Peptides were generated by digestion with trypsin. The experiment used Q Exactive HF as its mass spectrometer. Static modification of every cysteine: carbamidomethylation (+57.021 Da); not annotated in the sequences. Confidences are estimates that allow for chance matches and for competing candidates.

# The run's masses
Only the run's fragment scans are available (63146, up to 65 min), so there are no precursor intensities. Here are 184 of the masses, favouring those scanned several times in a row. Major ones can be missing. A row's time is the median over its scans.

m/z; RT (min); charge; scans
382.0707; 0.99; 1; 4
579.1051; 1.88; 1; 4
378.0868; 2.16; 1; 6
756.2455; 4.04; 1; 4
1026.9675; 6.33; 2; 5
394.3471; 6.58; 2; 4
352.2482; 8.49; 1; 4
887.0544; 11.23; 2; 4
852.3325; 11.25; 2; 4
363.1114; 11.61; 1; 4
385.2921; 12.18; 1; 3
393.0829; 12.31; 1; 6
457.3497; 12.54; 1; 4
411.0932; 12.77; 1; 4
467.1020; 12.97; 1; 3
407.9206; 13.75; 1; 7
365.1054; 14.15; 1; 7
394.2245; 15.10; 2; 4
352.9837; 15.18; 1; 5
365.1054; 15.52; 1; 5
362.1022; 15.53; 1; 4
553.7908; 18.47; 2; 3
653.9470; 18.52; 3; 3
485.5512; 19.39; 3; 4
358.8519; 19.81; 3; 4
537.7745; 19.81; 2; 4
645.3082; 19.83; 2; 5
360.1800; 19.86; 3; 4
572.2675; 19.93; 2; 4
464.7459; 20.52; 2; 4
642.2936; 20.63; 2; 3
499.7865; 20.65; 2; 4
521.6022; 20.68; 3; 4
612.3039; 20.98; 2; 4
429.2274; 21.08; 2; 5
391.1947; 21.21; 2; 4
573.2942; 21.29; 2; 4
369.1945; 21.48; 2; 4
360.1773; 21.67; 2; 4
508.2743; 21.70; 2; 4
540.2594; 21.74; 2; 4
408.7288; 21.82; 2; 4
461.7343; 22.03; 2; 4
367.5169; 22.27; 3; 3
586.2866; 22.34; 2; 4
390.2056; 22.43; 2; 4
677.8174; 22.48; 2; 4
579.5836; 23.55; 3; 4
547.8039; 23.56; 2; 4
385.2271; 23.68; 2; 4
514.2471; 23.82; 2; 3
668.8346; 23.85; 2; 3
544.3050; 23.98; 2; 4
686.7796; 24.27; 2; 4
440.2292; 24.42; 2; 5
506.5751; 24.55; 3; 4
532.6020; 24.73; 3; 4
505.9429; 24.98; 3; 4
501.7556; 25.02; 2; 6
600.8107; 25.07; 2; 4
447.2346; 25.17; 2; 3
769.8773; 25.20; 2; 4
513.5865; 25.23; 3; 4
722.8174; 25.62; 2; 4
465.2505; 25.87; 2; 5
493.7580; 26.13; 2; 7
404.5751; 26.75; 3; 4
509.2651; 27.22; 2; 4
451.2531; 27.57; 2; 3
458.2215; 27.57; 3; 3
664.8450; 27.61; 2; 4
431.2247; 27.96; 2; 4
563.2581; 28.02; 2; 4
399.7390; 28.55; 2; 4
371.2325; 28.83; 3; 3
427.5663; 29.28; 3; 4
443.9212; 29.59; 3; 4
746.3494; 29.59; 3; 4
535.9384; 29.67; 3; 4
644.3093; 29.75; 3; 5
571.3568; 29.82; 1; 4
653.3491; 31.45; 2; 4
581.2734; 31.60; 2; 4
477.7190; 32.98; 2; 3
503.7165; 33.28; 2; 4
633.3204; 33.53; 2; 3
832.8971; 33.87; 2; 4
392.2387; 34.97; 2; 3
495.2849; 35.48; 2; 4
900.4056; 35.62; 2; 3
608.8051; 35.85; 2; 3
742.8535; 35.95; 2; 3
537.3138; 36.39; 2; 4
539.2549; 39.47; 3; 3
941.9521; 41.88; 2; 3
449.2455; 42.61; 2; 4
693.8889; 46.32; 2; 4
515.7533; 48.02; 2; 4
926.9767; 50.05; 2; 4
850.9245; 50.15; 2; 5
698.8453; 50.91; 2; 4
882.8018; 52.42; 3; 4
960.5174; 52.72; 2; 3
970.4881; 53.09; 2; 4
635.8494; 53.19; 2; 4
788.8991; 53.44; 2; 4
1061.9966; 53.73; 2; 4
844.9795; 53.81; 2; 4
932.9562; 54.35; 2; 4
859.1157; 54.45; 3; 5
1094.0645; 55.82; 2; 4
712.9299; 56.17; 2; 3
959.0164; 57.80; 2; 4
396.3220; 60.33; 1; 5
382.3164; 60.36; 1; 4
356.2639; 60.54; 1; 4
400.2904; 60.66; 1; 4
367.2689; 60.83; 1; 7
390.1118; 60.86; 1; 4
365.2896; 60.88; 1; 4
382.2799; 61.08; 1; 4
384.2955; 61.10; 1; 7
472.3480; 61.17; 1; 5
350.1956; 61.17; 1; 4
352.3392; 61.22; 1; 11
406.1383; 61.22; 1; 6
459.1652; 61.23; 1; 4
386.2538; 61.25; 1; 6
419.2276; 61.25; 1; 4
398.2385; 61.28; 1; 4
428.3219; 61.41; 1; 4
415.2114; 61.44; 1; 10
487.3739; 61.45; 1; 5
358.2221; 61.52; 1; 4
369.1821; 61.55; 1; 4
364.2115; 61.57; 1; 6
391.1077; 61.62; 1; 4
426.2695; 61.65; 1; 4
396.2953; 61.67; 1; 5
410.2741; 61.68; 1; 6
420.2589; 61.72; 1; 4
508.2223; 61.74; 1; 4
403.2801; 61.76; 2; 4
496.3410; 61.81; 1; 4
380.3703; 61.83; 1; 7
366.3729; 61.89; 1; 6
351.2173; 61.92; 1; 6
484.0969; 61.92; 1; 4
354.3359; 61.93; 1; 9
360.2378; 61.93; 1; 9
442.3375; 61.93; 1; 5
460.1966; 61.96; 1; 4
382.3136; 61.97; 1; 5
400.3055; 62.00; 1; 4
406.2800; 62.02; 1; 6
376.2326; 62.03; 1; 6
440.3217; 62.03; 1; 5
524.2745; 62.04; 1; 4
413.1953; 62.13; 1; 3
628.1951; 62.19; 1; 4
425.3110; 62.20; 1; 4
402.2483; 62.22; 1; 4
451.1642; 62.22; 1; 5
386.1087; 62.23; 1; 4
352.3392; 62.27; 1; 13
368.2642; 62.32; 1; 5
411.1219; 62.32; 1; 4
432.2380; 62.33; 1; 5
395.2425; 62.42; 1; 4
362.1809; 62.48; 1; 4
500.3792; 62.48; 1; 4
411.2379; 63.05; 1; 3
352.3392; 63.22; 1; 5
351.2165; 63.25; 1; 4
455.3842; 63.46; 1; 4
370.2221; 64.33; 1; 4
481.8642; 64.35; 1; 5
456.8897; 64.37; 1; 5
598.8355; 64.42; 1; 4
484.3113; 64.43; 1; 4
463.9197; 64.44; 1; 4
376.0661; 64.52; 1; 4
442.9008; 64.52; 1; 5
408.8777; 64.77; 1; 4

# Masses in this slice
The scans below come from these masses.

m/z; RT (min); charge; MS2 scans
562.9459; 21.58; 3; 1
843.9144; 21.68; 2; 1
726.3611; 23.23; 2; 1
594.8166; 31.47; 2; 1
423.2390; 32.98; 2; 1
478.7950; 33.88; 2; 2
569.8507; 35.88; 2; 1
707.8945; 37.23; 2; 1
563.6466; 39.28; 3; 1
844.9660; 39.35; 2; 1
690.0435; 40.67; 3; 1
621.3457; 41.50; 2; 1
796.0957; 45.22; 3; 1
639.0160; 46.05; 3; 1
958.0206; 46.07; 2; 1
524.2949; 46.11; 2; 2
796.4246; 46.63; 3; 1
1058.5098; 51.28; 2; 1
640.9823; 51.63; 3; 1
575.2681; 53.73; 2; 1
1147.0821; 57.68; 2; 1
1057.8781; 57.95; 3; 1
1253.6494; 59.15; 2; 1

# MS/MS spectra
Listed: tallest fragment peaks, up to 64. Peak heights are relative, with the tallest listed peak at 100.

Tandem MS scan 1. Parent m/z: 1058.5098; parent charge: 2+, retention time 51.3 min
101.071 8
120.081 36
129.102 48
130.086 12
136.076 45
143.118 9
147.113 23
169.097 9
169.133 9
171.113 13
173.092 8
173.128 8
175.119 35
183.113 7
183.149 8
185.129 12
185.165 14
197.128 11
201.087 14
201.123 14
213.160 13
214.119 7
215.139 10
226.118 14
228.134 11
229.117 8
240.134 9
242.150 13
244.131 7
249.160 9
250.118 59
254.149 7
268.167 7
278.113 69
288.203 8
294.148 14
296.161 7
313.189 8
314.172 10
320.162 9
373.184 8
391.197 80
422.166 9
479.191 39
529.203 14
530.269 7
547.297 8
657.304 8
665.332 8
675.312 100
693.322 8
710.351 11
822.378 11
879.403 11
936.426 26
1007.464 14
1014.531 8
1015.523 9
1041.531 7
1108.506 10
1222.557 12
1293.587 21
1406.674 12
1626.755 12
Match: GQ(deam)IMVMTYPLVGN(deam)YGVPM(ox)K [0.30]
Assignments:
147.11 y1
294.15 y2
391.20 y3
547.30 y5
710.35 y6
530.27 b5
1406.67 b13
1626.76 b15
129.10 y1-H2O
130.09 y1-NH3
693.32 y6-NH3
254.15 internal-GVP
320.16 internal-YGV
136.08 immonium Y

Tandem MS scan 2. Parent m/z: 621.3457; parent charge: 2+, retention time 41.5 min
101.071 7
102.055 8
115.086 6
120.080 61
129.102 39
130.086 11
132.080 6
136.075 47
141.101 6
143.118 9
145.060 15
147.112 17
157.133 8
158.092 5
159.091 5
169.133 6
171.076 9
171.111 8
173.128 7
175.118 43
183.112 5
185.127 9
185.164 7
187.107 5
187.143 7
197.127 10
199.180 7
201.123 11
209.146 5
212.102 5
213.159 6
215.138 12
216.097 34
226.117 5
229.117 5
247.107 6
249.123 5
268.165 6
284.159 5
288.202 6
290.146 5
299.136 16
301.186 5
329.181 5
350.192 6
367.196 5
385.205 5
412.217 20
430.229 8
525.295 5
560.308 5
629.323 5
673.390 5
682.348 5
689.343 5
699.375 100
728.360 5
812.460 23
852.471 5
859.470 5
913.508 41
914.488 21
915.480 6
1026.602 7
Match: SGALTLPQALDR [0.98]
Assignments:
175.12 y1
290.15 y2
699.38 y6
350.19 y6++
812.46 y7
913.51 y8
145.06 b2
216.10 b3
329.18 b4
430.23 b5
158.09 y1-NH3
682.35 y6-NH3
412.22 b5-H2O
301.19 a4
157.13 internal-AL-CO
185.13 internal-AL
187.14 internal-LT-CO
197.13 internal-LT-H2O
201.12 internal-LD-CO
215.14 internal-LT
226.12 internal-PQ
229.12 internal-LD
101.07 immonium Q

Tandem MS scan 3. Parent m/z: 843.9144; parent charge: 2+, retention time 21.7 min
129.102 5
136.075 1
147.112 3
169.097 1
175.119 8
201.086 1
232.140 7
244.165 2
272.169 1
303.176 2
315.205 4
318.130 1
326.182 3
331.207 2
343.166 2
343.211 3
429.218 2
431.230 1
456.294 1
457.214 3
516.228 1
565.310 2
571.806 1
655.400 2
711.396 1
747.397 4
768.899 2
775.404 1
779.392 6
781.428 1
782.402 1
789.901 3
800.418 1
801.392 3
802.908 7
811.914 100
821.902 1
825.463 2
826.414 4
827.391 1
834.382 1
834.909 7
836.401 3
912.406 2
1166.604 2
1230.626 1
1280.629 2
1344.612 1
Match: EGRNPATGEAM(ox)TIPAR [0.90]
Assignments:
175.12 y1
343.21 y3
456.29 y4
775.40 y7
1230.63 y12
779.39 y15++
343.17 b3
457.21 b4
912.41 b9
1344.61 b13
326.18 y3-NH3
747.40 y15-CH4SO++
429.22 a4
811.91 precursor-CH4SO++
834.91 precursor-H2O++

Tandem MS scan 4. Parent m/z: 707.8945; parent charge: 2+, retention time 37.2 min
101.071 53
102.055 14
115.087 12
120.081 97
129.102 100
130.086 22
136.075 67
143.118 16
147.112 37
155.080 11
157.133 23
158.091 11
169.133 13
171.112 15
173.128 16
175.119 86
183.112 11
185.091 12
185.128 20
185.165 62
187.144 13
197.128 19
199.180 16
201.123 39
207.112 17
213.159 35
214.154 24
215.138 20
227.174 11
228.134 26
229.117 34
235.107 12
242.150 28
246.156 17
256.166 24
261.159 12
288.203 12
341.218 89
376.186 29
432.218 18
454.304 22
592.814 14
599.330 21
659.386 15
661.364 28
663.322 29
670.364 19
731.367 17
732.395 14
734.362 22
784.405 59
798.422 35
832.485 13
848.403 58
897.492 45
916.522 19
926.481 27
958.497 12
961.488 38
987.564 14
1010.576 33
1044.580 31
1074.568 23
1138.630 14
Match: LVQLINAGM(ox)NVAR [0.98]
Assignments:
175.12 y1
246.16 y2
663.32 y6
734.36 y7
848.40 y8
961.49 y9
1074.57 y10
213.16 b2
341.22 b3
454.30 b4
158.09 y1-NH3
670.36 y7-CH4SO
784.41 y8-CH4SO
897.49 y9-CH4SO
1010.58 y10-CH4SO
1138.63 y11-CH4SO
185.17 a2
101.07 immonium Q

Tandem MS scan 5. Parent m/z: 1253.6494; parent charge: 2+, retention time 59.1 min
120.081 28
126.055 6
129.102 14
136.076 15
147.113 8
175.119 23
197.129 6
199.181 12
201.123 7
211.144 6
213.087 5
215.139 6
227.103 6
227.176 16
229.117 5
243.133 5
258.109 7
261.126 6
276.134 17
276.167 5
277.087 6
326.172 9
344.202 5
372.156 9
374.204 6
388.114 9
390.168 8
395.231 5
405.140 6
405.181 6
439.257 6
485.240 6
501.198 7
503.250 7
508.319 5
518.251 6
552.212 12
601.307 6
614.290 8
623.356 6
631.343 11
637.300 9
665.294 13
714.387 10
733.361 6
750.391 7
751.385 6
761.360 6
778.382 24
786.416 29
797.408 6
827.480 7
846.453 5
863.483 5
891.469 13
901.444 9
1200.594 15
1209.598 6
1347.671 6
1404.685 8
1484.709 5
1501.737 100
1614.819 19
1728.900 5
Match: LIFQEM(ox)ILPGFGLEDYSFLTR with an M+1 precursor [0.99]
Assignments:
175.12 y1
276.17 y2
623.36 y5
786.42 y6
901.44 y7
1200.59 y10
1347.67 y11
1404.69 y12
1501.74 y13
1614.82 y14
227.18 b2
631.34 b5
778.38 b6
891.47 b7
1484.71 y13-NH3
714.39 b6-CH4SO
761.36 b6-NH3
199.18 a2
750.39 a6
197.13 internal-LT-H2O
211.14 internal-LP
215.14 internal-LT
243.13 internal-LE
258.11 internal-QE
261.13 internal-M(ox)I
276.13 internal-FQ
277.09 internal-EM(ox)
390.17 internal-EM(ox)I
405.18 internal-FQE
552.21 internal-FQEM(ox)
120.08 immonium F
136.08 immonium Y

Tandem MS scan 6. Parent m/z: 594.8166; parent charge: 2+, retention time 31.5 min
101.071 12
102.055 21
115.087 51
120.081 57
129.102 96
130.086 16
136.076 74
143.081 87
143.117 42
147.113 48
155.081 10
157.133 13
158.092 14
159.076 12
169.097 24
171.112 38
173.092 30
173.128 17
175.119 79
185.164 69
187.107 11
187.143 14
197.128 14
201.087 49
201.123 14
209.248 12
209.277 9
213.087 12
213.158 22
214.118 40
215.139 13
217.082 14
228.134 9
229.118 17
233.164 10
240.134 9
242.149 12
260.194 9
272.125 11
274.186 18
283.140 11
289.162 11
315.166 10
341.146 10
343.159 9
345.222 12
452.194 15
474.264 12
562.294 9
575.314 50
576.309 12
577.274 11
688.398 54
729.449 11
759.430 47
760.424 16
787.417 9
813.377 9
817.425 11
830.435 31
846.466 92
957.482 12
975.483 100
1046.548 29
Match: AAAESALTEAVR [0.99]
Assignments:
175.12 y1
274.19 y2
345.22 y3
474.26 y4
575.31 y5
688.40 y6
759.43 y7
846.47 y8
1046.55 y10
143.08 b2
214.12 b3
343.16 b4
158.09 y1-NH3
115.09 a2
315.17 a4
272.13 internal-AAE
102.06 immonium E

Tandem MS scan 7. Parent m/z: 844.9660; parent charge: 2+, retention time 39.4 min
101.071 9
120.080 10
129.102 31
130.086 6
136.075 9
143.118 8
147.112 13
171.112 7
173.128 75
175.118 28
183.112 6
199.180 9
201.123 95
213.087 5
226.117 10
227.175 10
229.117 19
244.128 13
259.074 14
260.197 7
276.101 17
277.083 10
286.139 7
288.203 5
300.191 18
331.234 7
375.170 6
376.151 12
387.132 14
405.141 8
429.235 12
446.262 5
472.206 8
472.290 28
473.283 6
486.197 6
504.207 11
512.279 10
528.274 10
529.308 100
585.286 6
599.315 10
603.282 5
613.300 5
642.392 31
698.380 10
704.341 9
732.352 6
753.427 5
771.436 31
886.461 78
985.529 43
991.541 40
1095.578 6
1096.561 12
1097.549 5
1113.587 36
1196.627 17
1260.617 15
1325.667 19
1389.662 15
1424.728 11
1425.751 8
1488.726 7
Match: AVDKNAVPTGTDLFLK [0.90]
Assignments:
147.11 y1
260.20 y2
991.54 y9
171.11 b2
286.14 b3
528.27 b5
599.32 b6
698.38 b7
585.29 b12++
129.10 y1-H2O
130.09 y1-NH3
143.12 a2
120.08 immonium F

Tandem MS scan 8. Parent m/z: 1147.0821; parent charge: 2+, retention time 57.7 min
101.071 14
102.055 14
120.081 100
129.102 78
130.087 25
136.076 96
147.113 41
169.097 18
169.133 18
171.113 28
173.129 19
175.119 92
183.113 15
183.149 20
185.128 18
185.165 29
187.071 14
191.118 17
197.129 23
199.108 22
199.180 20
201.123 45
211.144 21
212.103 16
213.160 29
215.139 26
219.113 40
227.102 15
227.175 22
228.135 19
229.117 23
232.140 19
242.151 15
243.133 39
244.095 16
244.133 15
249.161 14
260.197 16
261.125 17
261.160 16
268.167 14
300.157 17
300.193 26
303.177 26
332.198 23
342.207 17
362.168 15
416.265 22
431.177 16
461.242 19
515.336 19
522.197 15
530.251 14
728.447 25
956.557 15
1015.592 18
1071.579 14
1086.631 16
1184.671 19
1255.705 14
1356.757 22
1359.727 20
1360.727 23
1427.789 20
Match: TPYCTELATALDLDAIAAAGVR with an M+1 precursor [0.99]
Assignments:
175.12 y1
728.45 y8
956.56 y10
1071.58 y11
1184.67 y12
1255.71 y13
1356.76 y14
1427.79 y15
199.11 b2
362.17 b3
522.20 b4
171.11 a2
228.14 internal-AGV
300.16 internal-ALD
102.06 immonium E
136.08 immonium Y

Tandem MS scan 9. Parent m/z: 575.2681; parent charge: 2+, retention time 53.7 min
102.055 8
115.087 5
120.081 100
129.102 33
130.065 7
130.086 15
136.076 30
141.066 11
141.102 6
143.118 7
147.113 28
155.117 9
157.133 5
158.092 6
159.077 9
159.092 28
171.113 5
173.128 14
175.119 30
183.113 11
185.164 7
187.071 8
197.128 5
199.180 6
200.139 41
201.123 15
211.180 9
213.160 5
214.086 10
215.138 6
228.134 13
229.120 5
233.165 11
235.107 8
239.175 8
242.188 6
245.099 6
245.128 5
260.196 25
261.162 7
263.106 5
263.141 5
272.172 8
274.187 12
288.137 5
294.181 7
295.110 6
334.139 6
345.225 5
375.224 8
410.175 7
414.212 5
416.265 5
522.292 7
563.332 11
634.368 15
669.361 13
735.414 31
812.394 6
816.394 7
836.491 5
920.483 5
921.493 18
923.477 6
Match: ADFM(ox)FFDLK [0.99]
Assignments:
147.11 y1
260.20 y2
375.22 y3
522.29 y4
669.36 y5
816.39 y6
187.07 b2
334.14 b3
129.10 y1-H2O
130.09 y1-NH3
242.19 y2-H2O
159.08 a2
120.08 immonium F

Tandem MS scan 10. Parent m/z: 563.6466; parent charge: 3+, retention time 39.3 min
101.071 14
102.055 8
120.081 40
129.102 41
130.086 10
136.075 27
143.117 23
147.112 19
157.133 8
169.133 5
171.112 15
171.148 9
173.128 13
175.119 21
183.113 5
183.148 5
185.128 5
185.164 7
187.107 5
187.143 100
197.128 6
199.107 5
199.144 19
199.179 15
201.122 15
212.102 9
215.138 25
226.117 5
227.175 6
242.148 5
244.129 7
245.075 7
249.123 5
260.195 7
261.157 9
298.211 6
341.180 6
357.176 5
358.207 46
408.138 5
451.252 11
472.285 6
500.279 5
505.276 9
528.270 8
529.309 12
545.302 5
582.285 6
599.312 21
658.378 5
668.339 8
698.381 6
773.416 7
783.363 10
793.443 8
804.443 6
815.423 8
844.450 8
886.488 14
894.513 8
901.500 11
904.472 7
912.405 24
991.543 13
The same neutral mass as scan 7, in a different charge state and at about the same time. Recurring here: that scan's b2, b6, b7, y1, y2 and y9.
Match: AVDKNAVPTGTDLFLK [0.90]
Assignments:
147.11 y1
260.20 y2
793.44 y7
991.54 y9
171.11 b2
599.31 b6
698.38 b7
129.10 y1-H2O
130.09 y1-NH3
199.11 b4-NH3++
582.29 b6-NH3
341.18 b7-NH3++
143.12 a2
357.18 internal-PTGT
120.08 immonium F

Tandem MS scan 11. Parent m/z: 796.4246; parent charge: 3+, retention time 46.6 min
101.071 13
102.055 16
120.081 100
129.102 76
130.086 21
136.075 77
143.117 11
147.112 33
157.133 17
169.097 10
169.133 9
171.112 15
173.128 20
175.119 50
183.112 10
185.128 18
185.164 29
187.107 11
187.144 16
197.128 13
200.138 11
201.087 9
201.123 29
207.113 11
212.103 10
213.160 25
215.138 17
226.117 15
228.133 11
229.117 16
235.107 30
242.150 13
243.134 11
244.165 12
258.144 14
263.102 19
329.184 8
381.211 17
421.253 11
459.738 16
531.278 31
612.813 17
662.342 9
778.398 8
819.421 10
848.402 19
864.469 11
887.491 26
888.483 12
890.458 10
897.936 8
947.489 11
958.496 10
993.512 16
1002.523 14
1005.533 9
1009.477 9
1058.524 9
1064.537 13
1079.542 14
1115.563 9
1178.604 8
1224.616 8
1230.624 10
Match: IDDKGN(deam)RVPLDVAEGDVVIFSK [0.90]
Assignments:
147.11 y1
381.21 y3
864.47 y8
993.51 y9
1064.54 y10
958.50 y18++
229.12 b2
1224.62 b11
612.81 b11++
662.34 b12++
848.40 b16++
897.94 b17++
947.49 b18++
129.10 y1-H2O
130.09 y1-NH3
201.12 a2
102.06 immonium E
120.08 immonium F

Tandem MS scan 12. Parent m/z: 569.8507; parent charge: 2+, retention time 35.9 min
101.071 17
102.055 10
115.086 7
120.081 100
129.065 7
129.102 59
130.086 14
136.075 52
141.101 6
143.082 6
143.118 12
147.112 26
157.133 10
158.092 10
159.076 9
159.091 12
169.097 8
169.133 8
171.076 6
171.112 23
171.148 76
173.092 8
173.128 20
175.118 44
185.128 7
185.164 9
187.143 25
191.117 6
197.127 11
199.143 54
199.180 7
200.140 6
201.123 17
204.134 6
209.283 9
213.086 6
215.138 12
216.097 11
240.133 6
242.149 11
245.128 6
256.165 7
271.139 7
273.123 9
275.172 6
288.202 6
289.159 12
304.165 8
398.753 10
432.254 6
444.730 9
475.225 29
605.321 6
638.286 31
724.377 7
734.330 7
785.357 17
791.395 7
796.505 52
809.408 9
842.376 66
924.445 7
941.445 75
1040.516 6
Match: LGATPAQVIIR [0.90]
Assignments:
175.12 y1
288.20 y2
796.51 y7
398.75 y7++
171.11 b2
242.15 b3
158.09 y1-NH3
143.12 a2
101.07 immonium Q

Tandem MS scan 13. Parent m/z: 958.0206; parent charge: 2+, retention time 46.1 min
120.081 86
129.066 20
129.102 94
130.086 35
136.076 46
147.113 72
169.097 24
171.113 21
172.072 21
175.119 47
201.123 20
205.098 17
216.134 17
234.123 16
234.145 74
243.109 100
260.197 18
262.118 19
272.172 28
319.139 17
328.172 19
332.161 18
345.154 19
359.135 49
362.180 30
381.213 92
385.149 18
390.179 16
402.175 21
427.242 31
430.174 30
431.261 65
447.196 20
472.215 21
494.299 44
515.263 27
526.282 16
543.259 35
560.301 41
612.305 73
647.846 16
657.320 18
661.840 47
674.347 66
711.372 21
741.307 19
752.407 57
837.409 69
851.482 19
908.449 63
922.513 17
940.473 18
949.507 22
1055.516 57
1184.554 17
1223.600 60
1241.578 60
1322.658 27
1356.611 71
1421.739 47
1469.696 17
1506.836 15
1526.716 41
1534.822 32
Relative to scan 11, this peptide measures about 472.23 Da lighter. Recurring here: that scan's y1 and y3. Moved by the same mass, divided by the ion's charge: that scan's b11 to 752.41 (b7 here), b18++ to 711.37 (b14++ here).
Match: GNRVPLDVAEGDVVIFSK [0.99]
Assignments:
147.11 y1
234.15 y2
381.21 y3
494.30 y4
172.07 b2
328.17 b3
427.24 b4
752.41 b7
851.48 b8
922.51 b9
526.28 b10++
1223.60 b12
612.31 b12++
1322.66 b13
661.84 b13++
1421.74 b14
711.37 b14++
1534.82 b15
129.10 y1-H2O
130.09 y1-NH3
216.13 y2-H2O
1506.84 a15
949.51 precursor-NH3++
120.08 immonium F

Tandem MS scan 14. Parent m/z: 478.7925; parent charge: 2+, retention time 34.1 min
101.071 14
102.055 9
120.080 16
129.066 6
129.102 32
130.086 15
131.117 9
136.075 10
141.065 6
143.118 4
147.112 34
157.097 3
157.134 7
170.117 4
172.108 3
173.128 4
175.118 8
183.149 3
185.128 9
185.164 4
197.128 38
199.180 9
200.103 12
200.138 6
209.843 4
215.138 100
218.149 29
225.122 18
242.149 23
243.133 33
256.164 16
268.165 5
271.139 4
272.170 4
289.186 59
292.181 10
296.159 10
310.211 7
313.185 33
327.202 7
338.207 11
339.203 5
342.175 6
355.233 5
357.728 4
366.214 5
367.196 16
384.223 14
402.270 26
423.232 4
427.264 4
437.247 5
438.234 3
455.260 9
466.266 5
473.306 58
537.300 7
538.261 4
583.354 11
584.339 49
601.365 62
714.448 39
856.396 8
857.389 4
Match: ELIQAIAAK [0.99]
Assignments:
147.11 y1
218.15 y2
289.19 y3
402.27 y4
473.31 y5
601.37 y6
714.45 y7
357.73 y7++
243.13 b2
129.10 y1-H2O
130.09 y1-NH3
200.14 y2-H2O
584.34 y6-NH3
225.12 b2-H2O
338.21 b3-H2O
466.27 b4-H2O
537.30 b5-H2O
102.06 a1
215.14 a2
157.13 internal-AI-CO
172.11 internal-QA-CO
185.13 internal-AI
200.10 internal-QA
242.15 internal-IQ
256.16 internal-AIA
313.19 internal-IQA
327.20 internal-AIAA
355.23 internal-LIQ
384.22 internal-QAIA
101.07 immonium Q

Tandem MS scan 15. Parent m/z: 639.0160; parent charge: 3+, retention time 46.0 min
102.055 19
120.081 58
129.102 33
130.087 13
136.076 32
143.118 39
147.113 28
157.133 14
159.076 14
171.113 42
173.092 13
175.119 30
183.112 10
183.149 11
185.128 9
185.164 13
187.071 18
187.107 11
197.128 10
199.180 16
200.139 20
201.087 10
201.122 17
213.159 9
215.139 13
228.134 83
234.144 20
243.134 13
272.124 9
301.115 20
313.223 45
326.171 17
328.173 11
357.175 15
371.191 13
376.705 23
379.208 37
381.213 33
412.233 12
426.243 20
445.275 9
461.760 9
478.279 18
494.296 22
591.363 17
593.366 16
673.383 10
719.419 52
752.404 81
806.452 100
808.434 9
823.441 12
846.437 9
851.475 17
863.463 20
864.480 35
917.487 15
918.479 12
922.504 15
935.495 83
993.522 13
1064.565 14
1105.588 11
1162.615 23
The same neutral mass as scan 13, in a different charge state and at about the same time. Recurring here: that scan's b3, b7, b8, b9, y1, y2, y3 and y4.
Match: GNRVPLDVAEGDVVIFSK [0.99]
Assignments:
147.11 y1
234.14 y2
381.21 y3
494.30 y4
593.37 y5
864.48 y8
993.52 y9
1064.57 y10
328.17 b3
752.40 b7
376.71 b7++
851.48 b8
426.24 b8++
922.50 b9
461.76 b9++
129.10 y1-H2O
130.09 y1-NH3
272.12 internal-GDV
326.17 internal-PLD
357.18 internal-VAEG
371.19 internal-GDVV
102.06 immonium E
120.08 immonium F

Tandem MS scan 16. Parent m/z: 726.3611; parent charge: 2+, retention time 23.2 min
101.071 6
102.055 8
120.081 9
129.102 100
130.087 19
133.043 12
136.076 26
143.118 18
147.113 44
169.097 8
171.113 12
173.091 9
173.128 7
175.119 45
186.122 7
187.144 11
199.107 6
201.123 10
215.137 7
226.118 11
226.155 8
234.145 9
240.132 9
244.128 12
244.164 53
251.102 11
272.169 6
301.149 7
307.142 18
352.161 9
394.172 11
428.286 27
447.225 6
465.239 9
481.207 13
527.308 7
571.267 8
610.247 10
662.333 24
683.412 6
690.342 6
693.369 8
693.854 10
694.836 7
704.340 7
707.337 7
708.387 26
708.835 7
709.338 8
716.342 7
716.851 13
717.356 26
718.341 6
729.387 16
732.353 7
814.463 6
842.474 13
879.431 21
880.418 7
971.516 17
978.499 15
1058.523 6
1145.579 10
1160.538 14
Match: RTETVAAIQ(deam)SSCK [0.99]
Assignments:
147.11 y1
307.14 y2
394.17 y3
481.21 y4
610.25 y5
729.39 b7
842.47 b8
971.52 b9
1145.58 b11
129.10 y1-H2O
130.09 y1-NH3
717.36 precursor-H2O++
102.06 immonium E
133.04 immonium C(cam)

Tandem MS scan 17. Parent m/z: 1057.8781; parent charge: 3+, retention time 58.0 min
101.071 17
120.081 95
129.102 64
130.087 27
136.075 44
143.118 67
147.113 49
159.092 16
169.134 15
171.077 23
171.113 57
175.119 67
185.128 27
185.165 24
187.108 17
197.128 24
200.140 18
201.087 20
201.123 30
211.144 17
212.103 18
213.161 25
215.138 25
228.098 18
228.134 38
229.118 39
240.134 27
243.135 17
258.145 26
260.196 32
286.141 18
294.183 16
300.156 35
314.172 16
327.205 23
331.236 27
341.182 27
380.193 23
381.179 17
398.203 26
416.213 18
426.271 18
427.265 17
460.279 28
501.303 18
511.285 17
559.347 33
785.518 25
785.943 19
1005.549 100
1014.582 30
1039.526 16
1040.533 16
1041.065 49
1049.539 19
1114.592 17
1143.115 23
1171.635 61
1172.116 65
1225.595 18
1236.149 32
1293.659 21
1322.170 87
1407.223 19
Match: GLSTGLGDEGGFAPNLDSNREALDLIVEAIK [0.99]
Assignments:
147.11 y1
260.20 y2
331.24 y3
460.28 y4
559.35 y5
785.52 y7
785.94 y14++
1005.55 y18++
1041.07 y19++
1114.59 y20++
1143.12 y21++
1171.64 y22++
1236.15 y23++
1293.66 y24++
1322.17 y25++
1407.22 y27++
171.11 b2
258.15 b3
416.21 b5
129.10 y1-H2O
130.09 y1-NH3
240.13 b3-H2O
341.18 b4-H2O
398.20 b5-H2O
511.29 b6-H2O
143.12 a2
185.13 internal-AL
185.17 internal-IV-CO
200.14 internal-NL-CO
201.09 internal-EA
201.12 internal-LS
212.10 internal-PN
213.16 internal-IV
228.13 internal-NL
229.12 internal-LD
286.14 internal-LGD
300.16 internal-ALD
314.17 internal-EAL
120.08 immonium F

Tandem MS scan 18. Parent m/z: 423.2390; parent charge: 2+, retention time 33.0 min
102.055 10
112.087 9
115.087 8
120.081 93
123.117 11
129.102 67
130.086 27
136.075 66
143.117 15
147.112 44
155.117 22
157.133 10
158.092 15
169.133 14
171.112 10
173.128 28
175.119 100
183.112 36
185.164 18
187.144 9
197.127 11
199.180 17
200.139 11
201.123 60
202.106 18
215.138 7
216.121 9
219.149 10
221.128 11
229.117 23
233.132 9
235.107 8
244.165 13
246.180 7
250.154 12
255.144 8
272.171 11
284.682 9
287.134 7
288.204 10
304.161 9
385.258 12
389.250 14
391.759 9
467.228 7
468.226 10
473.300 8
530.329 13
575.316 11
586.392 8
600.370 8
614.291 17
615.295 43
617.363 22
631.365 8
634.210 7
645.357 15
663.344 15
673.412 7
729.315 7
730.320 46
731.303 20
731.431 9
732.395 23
Match: TVN(deam)LLER [0.65]; or TVEVLER [0.35]
More than one peptide fits the precursor and some of the fragments.
Assignments (best match):
175.12 y1
304.16 y2
530.33 y4
645.36 y5
201.12 b2
158.09 y1-NH3
287.13 y2-NH3
183.11 b2-H2O
173.13 a2
102.06 immonium E
112.09 immonium R-NH3

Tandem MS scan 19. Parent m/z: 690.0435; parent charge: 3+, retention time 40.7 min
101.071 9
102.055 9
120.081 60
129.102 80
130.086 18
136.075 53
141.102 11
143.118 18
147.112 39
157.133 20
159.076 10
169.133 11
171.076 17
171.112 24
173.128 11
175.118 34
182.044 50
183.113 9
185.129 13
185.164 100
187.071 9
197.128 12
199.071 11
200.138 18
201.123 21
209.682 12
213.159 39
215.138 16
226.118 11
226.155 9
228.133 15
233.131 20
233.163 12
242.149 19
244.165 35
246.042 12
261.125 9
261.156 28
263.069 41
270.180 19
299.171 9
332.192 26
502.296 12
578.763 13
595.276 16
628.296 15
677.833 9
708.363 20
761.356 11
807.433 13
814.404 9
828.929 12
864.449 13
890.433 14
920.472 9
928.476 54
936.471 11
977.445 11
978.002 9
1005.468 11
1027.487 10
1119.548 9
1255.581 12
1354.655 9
Match: IVGAAAEEGRDLDAVVAVANK [0.90]
Assignments:
147.11 y1
261.16 y2
332.19 y3
502.30 y5
828.93 y16++
864.45 y17++
928.48 y19++
978.00 y20++
213.16 b2
270.18 b3
129.10 y1-H2O
130.09 y1-NH3
185.16 a2
228.13 internal-VGA
242.15 internal-AVA
299.17 internal-VGAA
102.06 immonium E

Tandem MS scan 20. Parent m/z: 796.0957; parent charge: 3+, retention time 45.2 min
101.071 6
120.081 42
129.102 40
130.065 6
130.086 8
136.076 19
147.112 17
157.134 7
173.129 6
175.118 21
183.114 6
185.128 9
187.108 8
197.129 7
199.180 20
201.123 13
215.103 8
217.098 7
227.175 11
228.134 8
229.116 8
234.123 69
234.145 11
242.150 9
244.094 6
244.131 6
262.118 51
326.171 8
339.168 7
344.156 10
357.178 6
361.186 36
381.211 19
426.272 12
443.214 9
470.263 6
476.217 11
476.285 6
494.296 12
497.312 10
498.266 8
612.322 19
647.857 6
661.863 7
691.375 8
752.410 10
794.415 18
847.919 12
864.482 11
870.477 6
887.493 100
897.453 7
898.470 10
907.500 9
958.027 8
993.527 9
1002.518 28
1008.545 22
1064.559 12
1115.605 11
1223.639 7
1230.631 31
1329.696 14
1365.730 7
Against scan 11, this peptide measures about 0.99 Da lighter. Recurring here: scan 11's b2, y1, y3, y8, y9 and y10. Shifted by that mass, divided by the ion's charge: that scan's b11 to 1223.64, b11++ to 612.32, b12++ to 661.86, b16++ to 847.92, b17++ to 897.45.
Match: IDDKGNRVPLDVAEGDVVIFSK [0.99]
Assignments:
147.11 y1
234.15 y2
381.21 y3
494.30 y4
864.48 y8
993.53 y9
1064.56 y10
958.03 y18++
229.12 b2
898.47 b8
498.27 b9++
1223.64 b11
612.32 b11++
661.86 b12++
847.92 b16++
897.45 b17++
129.10 y1-H2O
130.09 y1-NH3
476.29 y4-H2O
201.12 a2
870.48 a8
326.17 internal-PLD
357.18 internal-VAEG
120.08 immonium F

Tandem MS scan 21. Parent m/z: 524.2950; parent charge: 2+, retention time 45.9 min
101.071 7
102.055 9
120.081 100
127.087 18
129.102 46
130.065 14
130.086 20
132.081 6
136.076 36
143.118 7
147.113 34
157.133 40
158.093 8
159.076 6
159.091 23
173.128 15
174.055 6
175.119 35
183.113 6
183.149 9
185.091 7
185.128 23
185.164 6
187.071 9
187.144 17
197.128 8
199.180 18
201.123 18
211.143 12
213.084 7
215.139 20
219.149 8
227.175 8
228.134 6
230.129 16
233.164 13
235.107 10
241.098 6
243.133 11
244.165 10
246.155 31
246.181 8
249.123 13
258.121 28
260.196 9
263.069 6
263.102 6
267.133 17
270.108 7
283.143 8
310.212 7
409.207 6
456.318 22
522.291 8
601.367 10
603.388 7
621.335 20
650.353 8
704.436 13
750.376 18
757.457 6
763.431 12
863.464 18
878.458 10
Match: AIIEFIDAR [0.80]
Assignments:
175.12 y1
246.16 y2
621.34 y5
750.38 y6
863.46 y7
185.13 b2
158.09 y1-NH3
157.13 a2
102.06 immonium E
120.08 immonium F

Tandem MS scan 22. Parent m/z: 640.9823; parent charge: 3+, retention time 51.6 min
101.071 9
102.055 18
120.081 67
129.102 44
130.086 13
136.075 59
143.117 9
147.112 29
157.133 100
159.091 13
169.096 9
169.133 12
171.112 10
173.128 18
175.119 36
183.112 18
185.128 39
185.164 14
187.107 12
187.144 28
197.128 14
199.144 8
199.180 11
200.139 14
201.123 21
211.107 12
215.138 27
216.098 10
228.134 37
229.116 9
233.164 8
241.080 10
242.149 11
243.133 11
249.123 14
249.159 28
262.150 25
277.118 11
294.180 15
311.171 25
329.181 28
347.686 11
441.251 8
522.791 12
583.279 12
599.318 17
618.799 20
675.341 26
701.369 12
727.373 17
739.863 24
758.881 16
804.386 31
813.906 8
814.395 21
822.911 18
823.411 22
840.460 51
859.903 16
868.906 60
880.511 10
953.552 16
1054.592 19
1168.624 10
Match: AIEEELANLEDRFESR [0.99]
Assignments:
175.12 y1
262.15 y2
347.69 y5++
583.28 y9++
618.80 y10++
675.34 y11++
739.86 y12++
804.39 y13++
868.91 y14++
185.13 b2
859.90 y14-H2O++
157.13 a2
102.06 immonium E
120.08 immonium F

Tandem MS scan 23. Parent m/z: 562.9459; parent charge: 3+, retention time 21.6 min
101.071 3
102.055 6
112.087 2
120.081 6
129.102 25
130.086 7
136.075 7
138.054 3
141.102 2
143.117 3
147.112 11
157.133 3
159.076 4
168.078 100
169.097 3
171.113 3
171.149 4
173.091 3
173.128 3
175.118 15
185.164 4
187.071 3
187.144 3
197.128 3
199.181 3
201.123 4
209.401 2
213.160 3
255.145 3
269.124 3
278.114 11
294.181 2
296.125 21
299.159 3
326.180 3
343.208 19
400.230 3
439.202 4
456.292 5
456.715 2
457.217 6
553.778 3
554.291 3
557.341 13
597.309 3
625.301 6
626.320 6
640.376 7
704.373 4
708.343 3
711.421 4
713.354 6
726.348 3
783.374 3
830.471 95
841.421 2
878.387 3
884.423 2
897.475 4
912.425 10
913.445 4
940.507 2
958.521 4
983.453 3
The same neutral mass as scan 3, in a different charge state and at about the same time. Recurring here: scan 3's b4, b9, y1, y3 and y4.
Match: EGRNPATGEAM(ox)TIPAR [0.99]
Assignments:
175.12 y1
343.21 y3
456.29 y4
557.34 y5
704.37 y6
187.07 b2
457.22 b4
625.30 b6
726.35 b7
783.37 b8
912.43 b9
456.72 b9++
983.45 b10
326.18 y3-NH3
640.38 y6-CH4SO
897.48 y9-CH4SO
439.20 b4-H2O
269.12 b5-NH3++
708.34 b7-H2O
102.06 a1
159.08 a2
597.31 a6
884.42 a9
112.09 immonium R-NH3

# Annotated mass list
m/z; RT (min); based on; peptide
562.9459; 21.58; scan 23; EGRNPATGEAM(ox)TIPAR
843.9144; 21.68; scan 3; EGRNPATGEAM(ox)TIPAR
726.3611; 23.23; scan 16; RTETVAAIQ(deam)SSCK
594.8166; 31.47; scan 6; AAAESALTEAVR
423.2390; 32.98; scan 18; TVN(deam)LLER (uncertain)
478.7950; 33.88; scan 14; ELIQAIAAK
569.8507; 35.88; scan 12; LGATPAQVIIR
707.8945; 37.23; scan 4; LVQLINAGM(ox)NVAR
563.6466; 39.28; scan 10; AVDKNAVPTGTDLFLK
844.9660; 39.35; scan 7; AVDKNAVPTGTDLFLK
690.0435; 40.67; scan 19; IVGAAAEEGRDLDAVVAVANK
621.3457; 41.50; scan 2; SGALTLPQALDR
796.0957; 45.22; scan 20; IDDKGNRVPLDVAEGDVVIFSK
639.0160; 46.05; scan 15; GNRVPLDVAEGDVVIFSK
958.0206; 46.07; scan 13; GNRVPLDVAEGDVVIFSK
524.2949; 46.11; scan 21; AIIEFIDAR (uncertain)
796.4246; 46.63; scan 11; IDDKGN(deam)RVPLDVAEGDVVIFSK
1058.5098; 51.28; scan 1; GQ(deam)IMVMTYPLVGN(deam)YGVPM(ox)K (only a guess)
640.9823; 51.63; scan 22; AIEEELANLEDRFESR
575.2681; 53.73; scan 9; ADFM(ox)FFDLK
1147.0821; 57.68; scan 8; TPYCTELATALDLDAIAAAGVR with an M+1 precursor
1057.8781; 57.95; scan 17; GLSTGLGDEGGFAPNLDSNREALDLIVEAIK
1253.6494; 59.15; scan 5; LIFQEM(ox)ILPGFGLEDYSFLTR with an M+1 precursor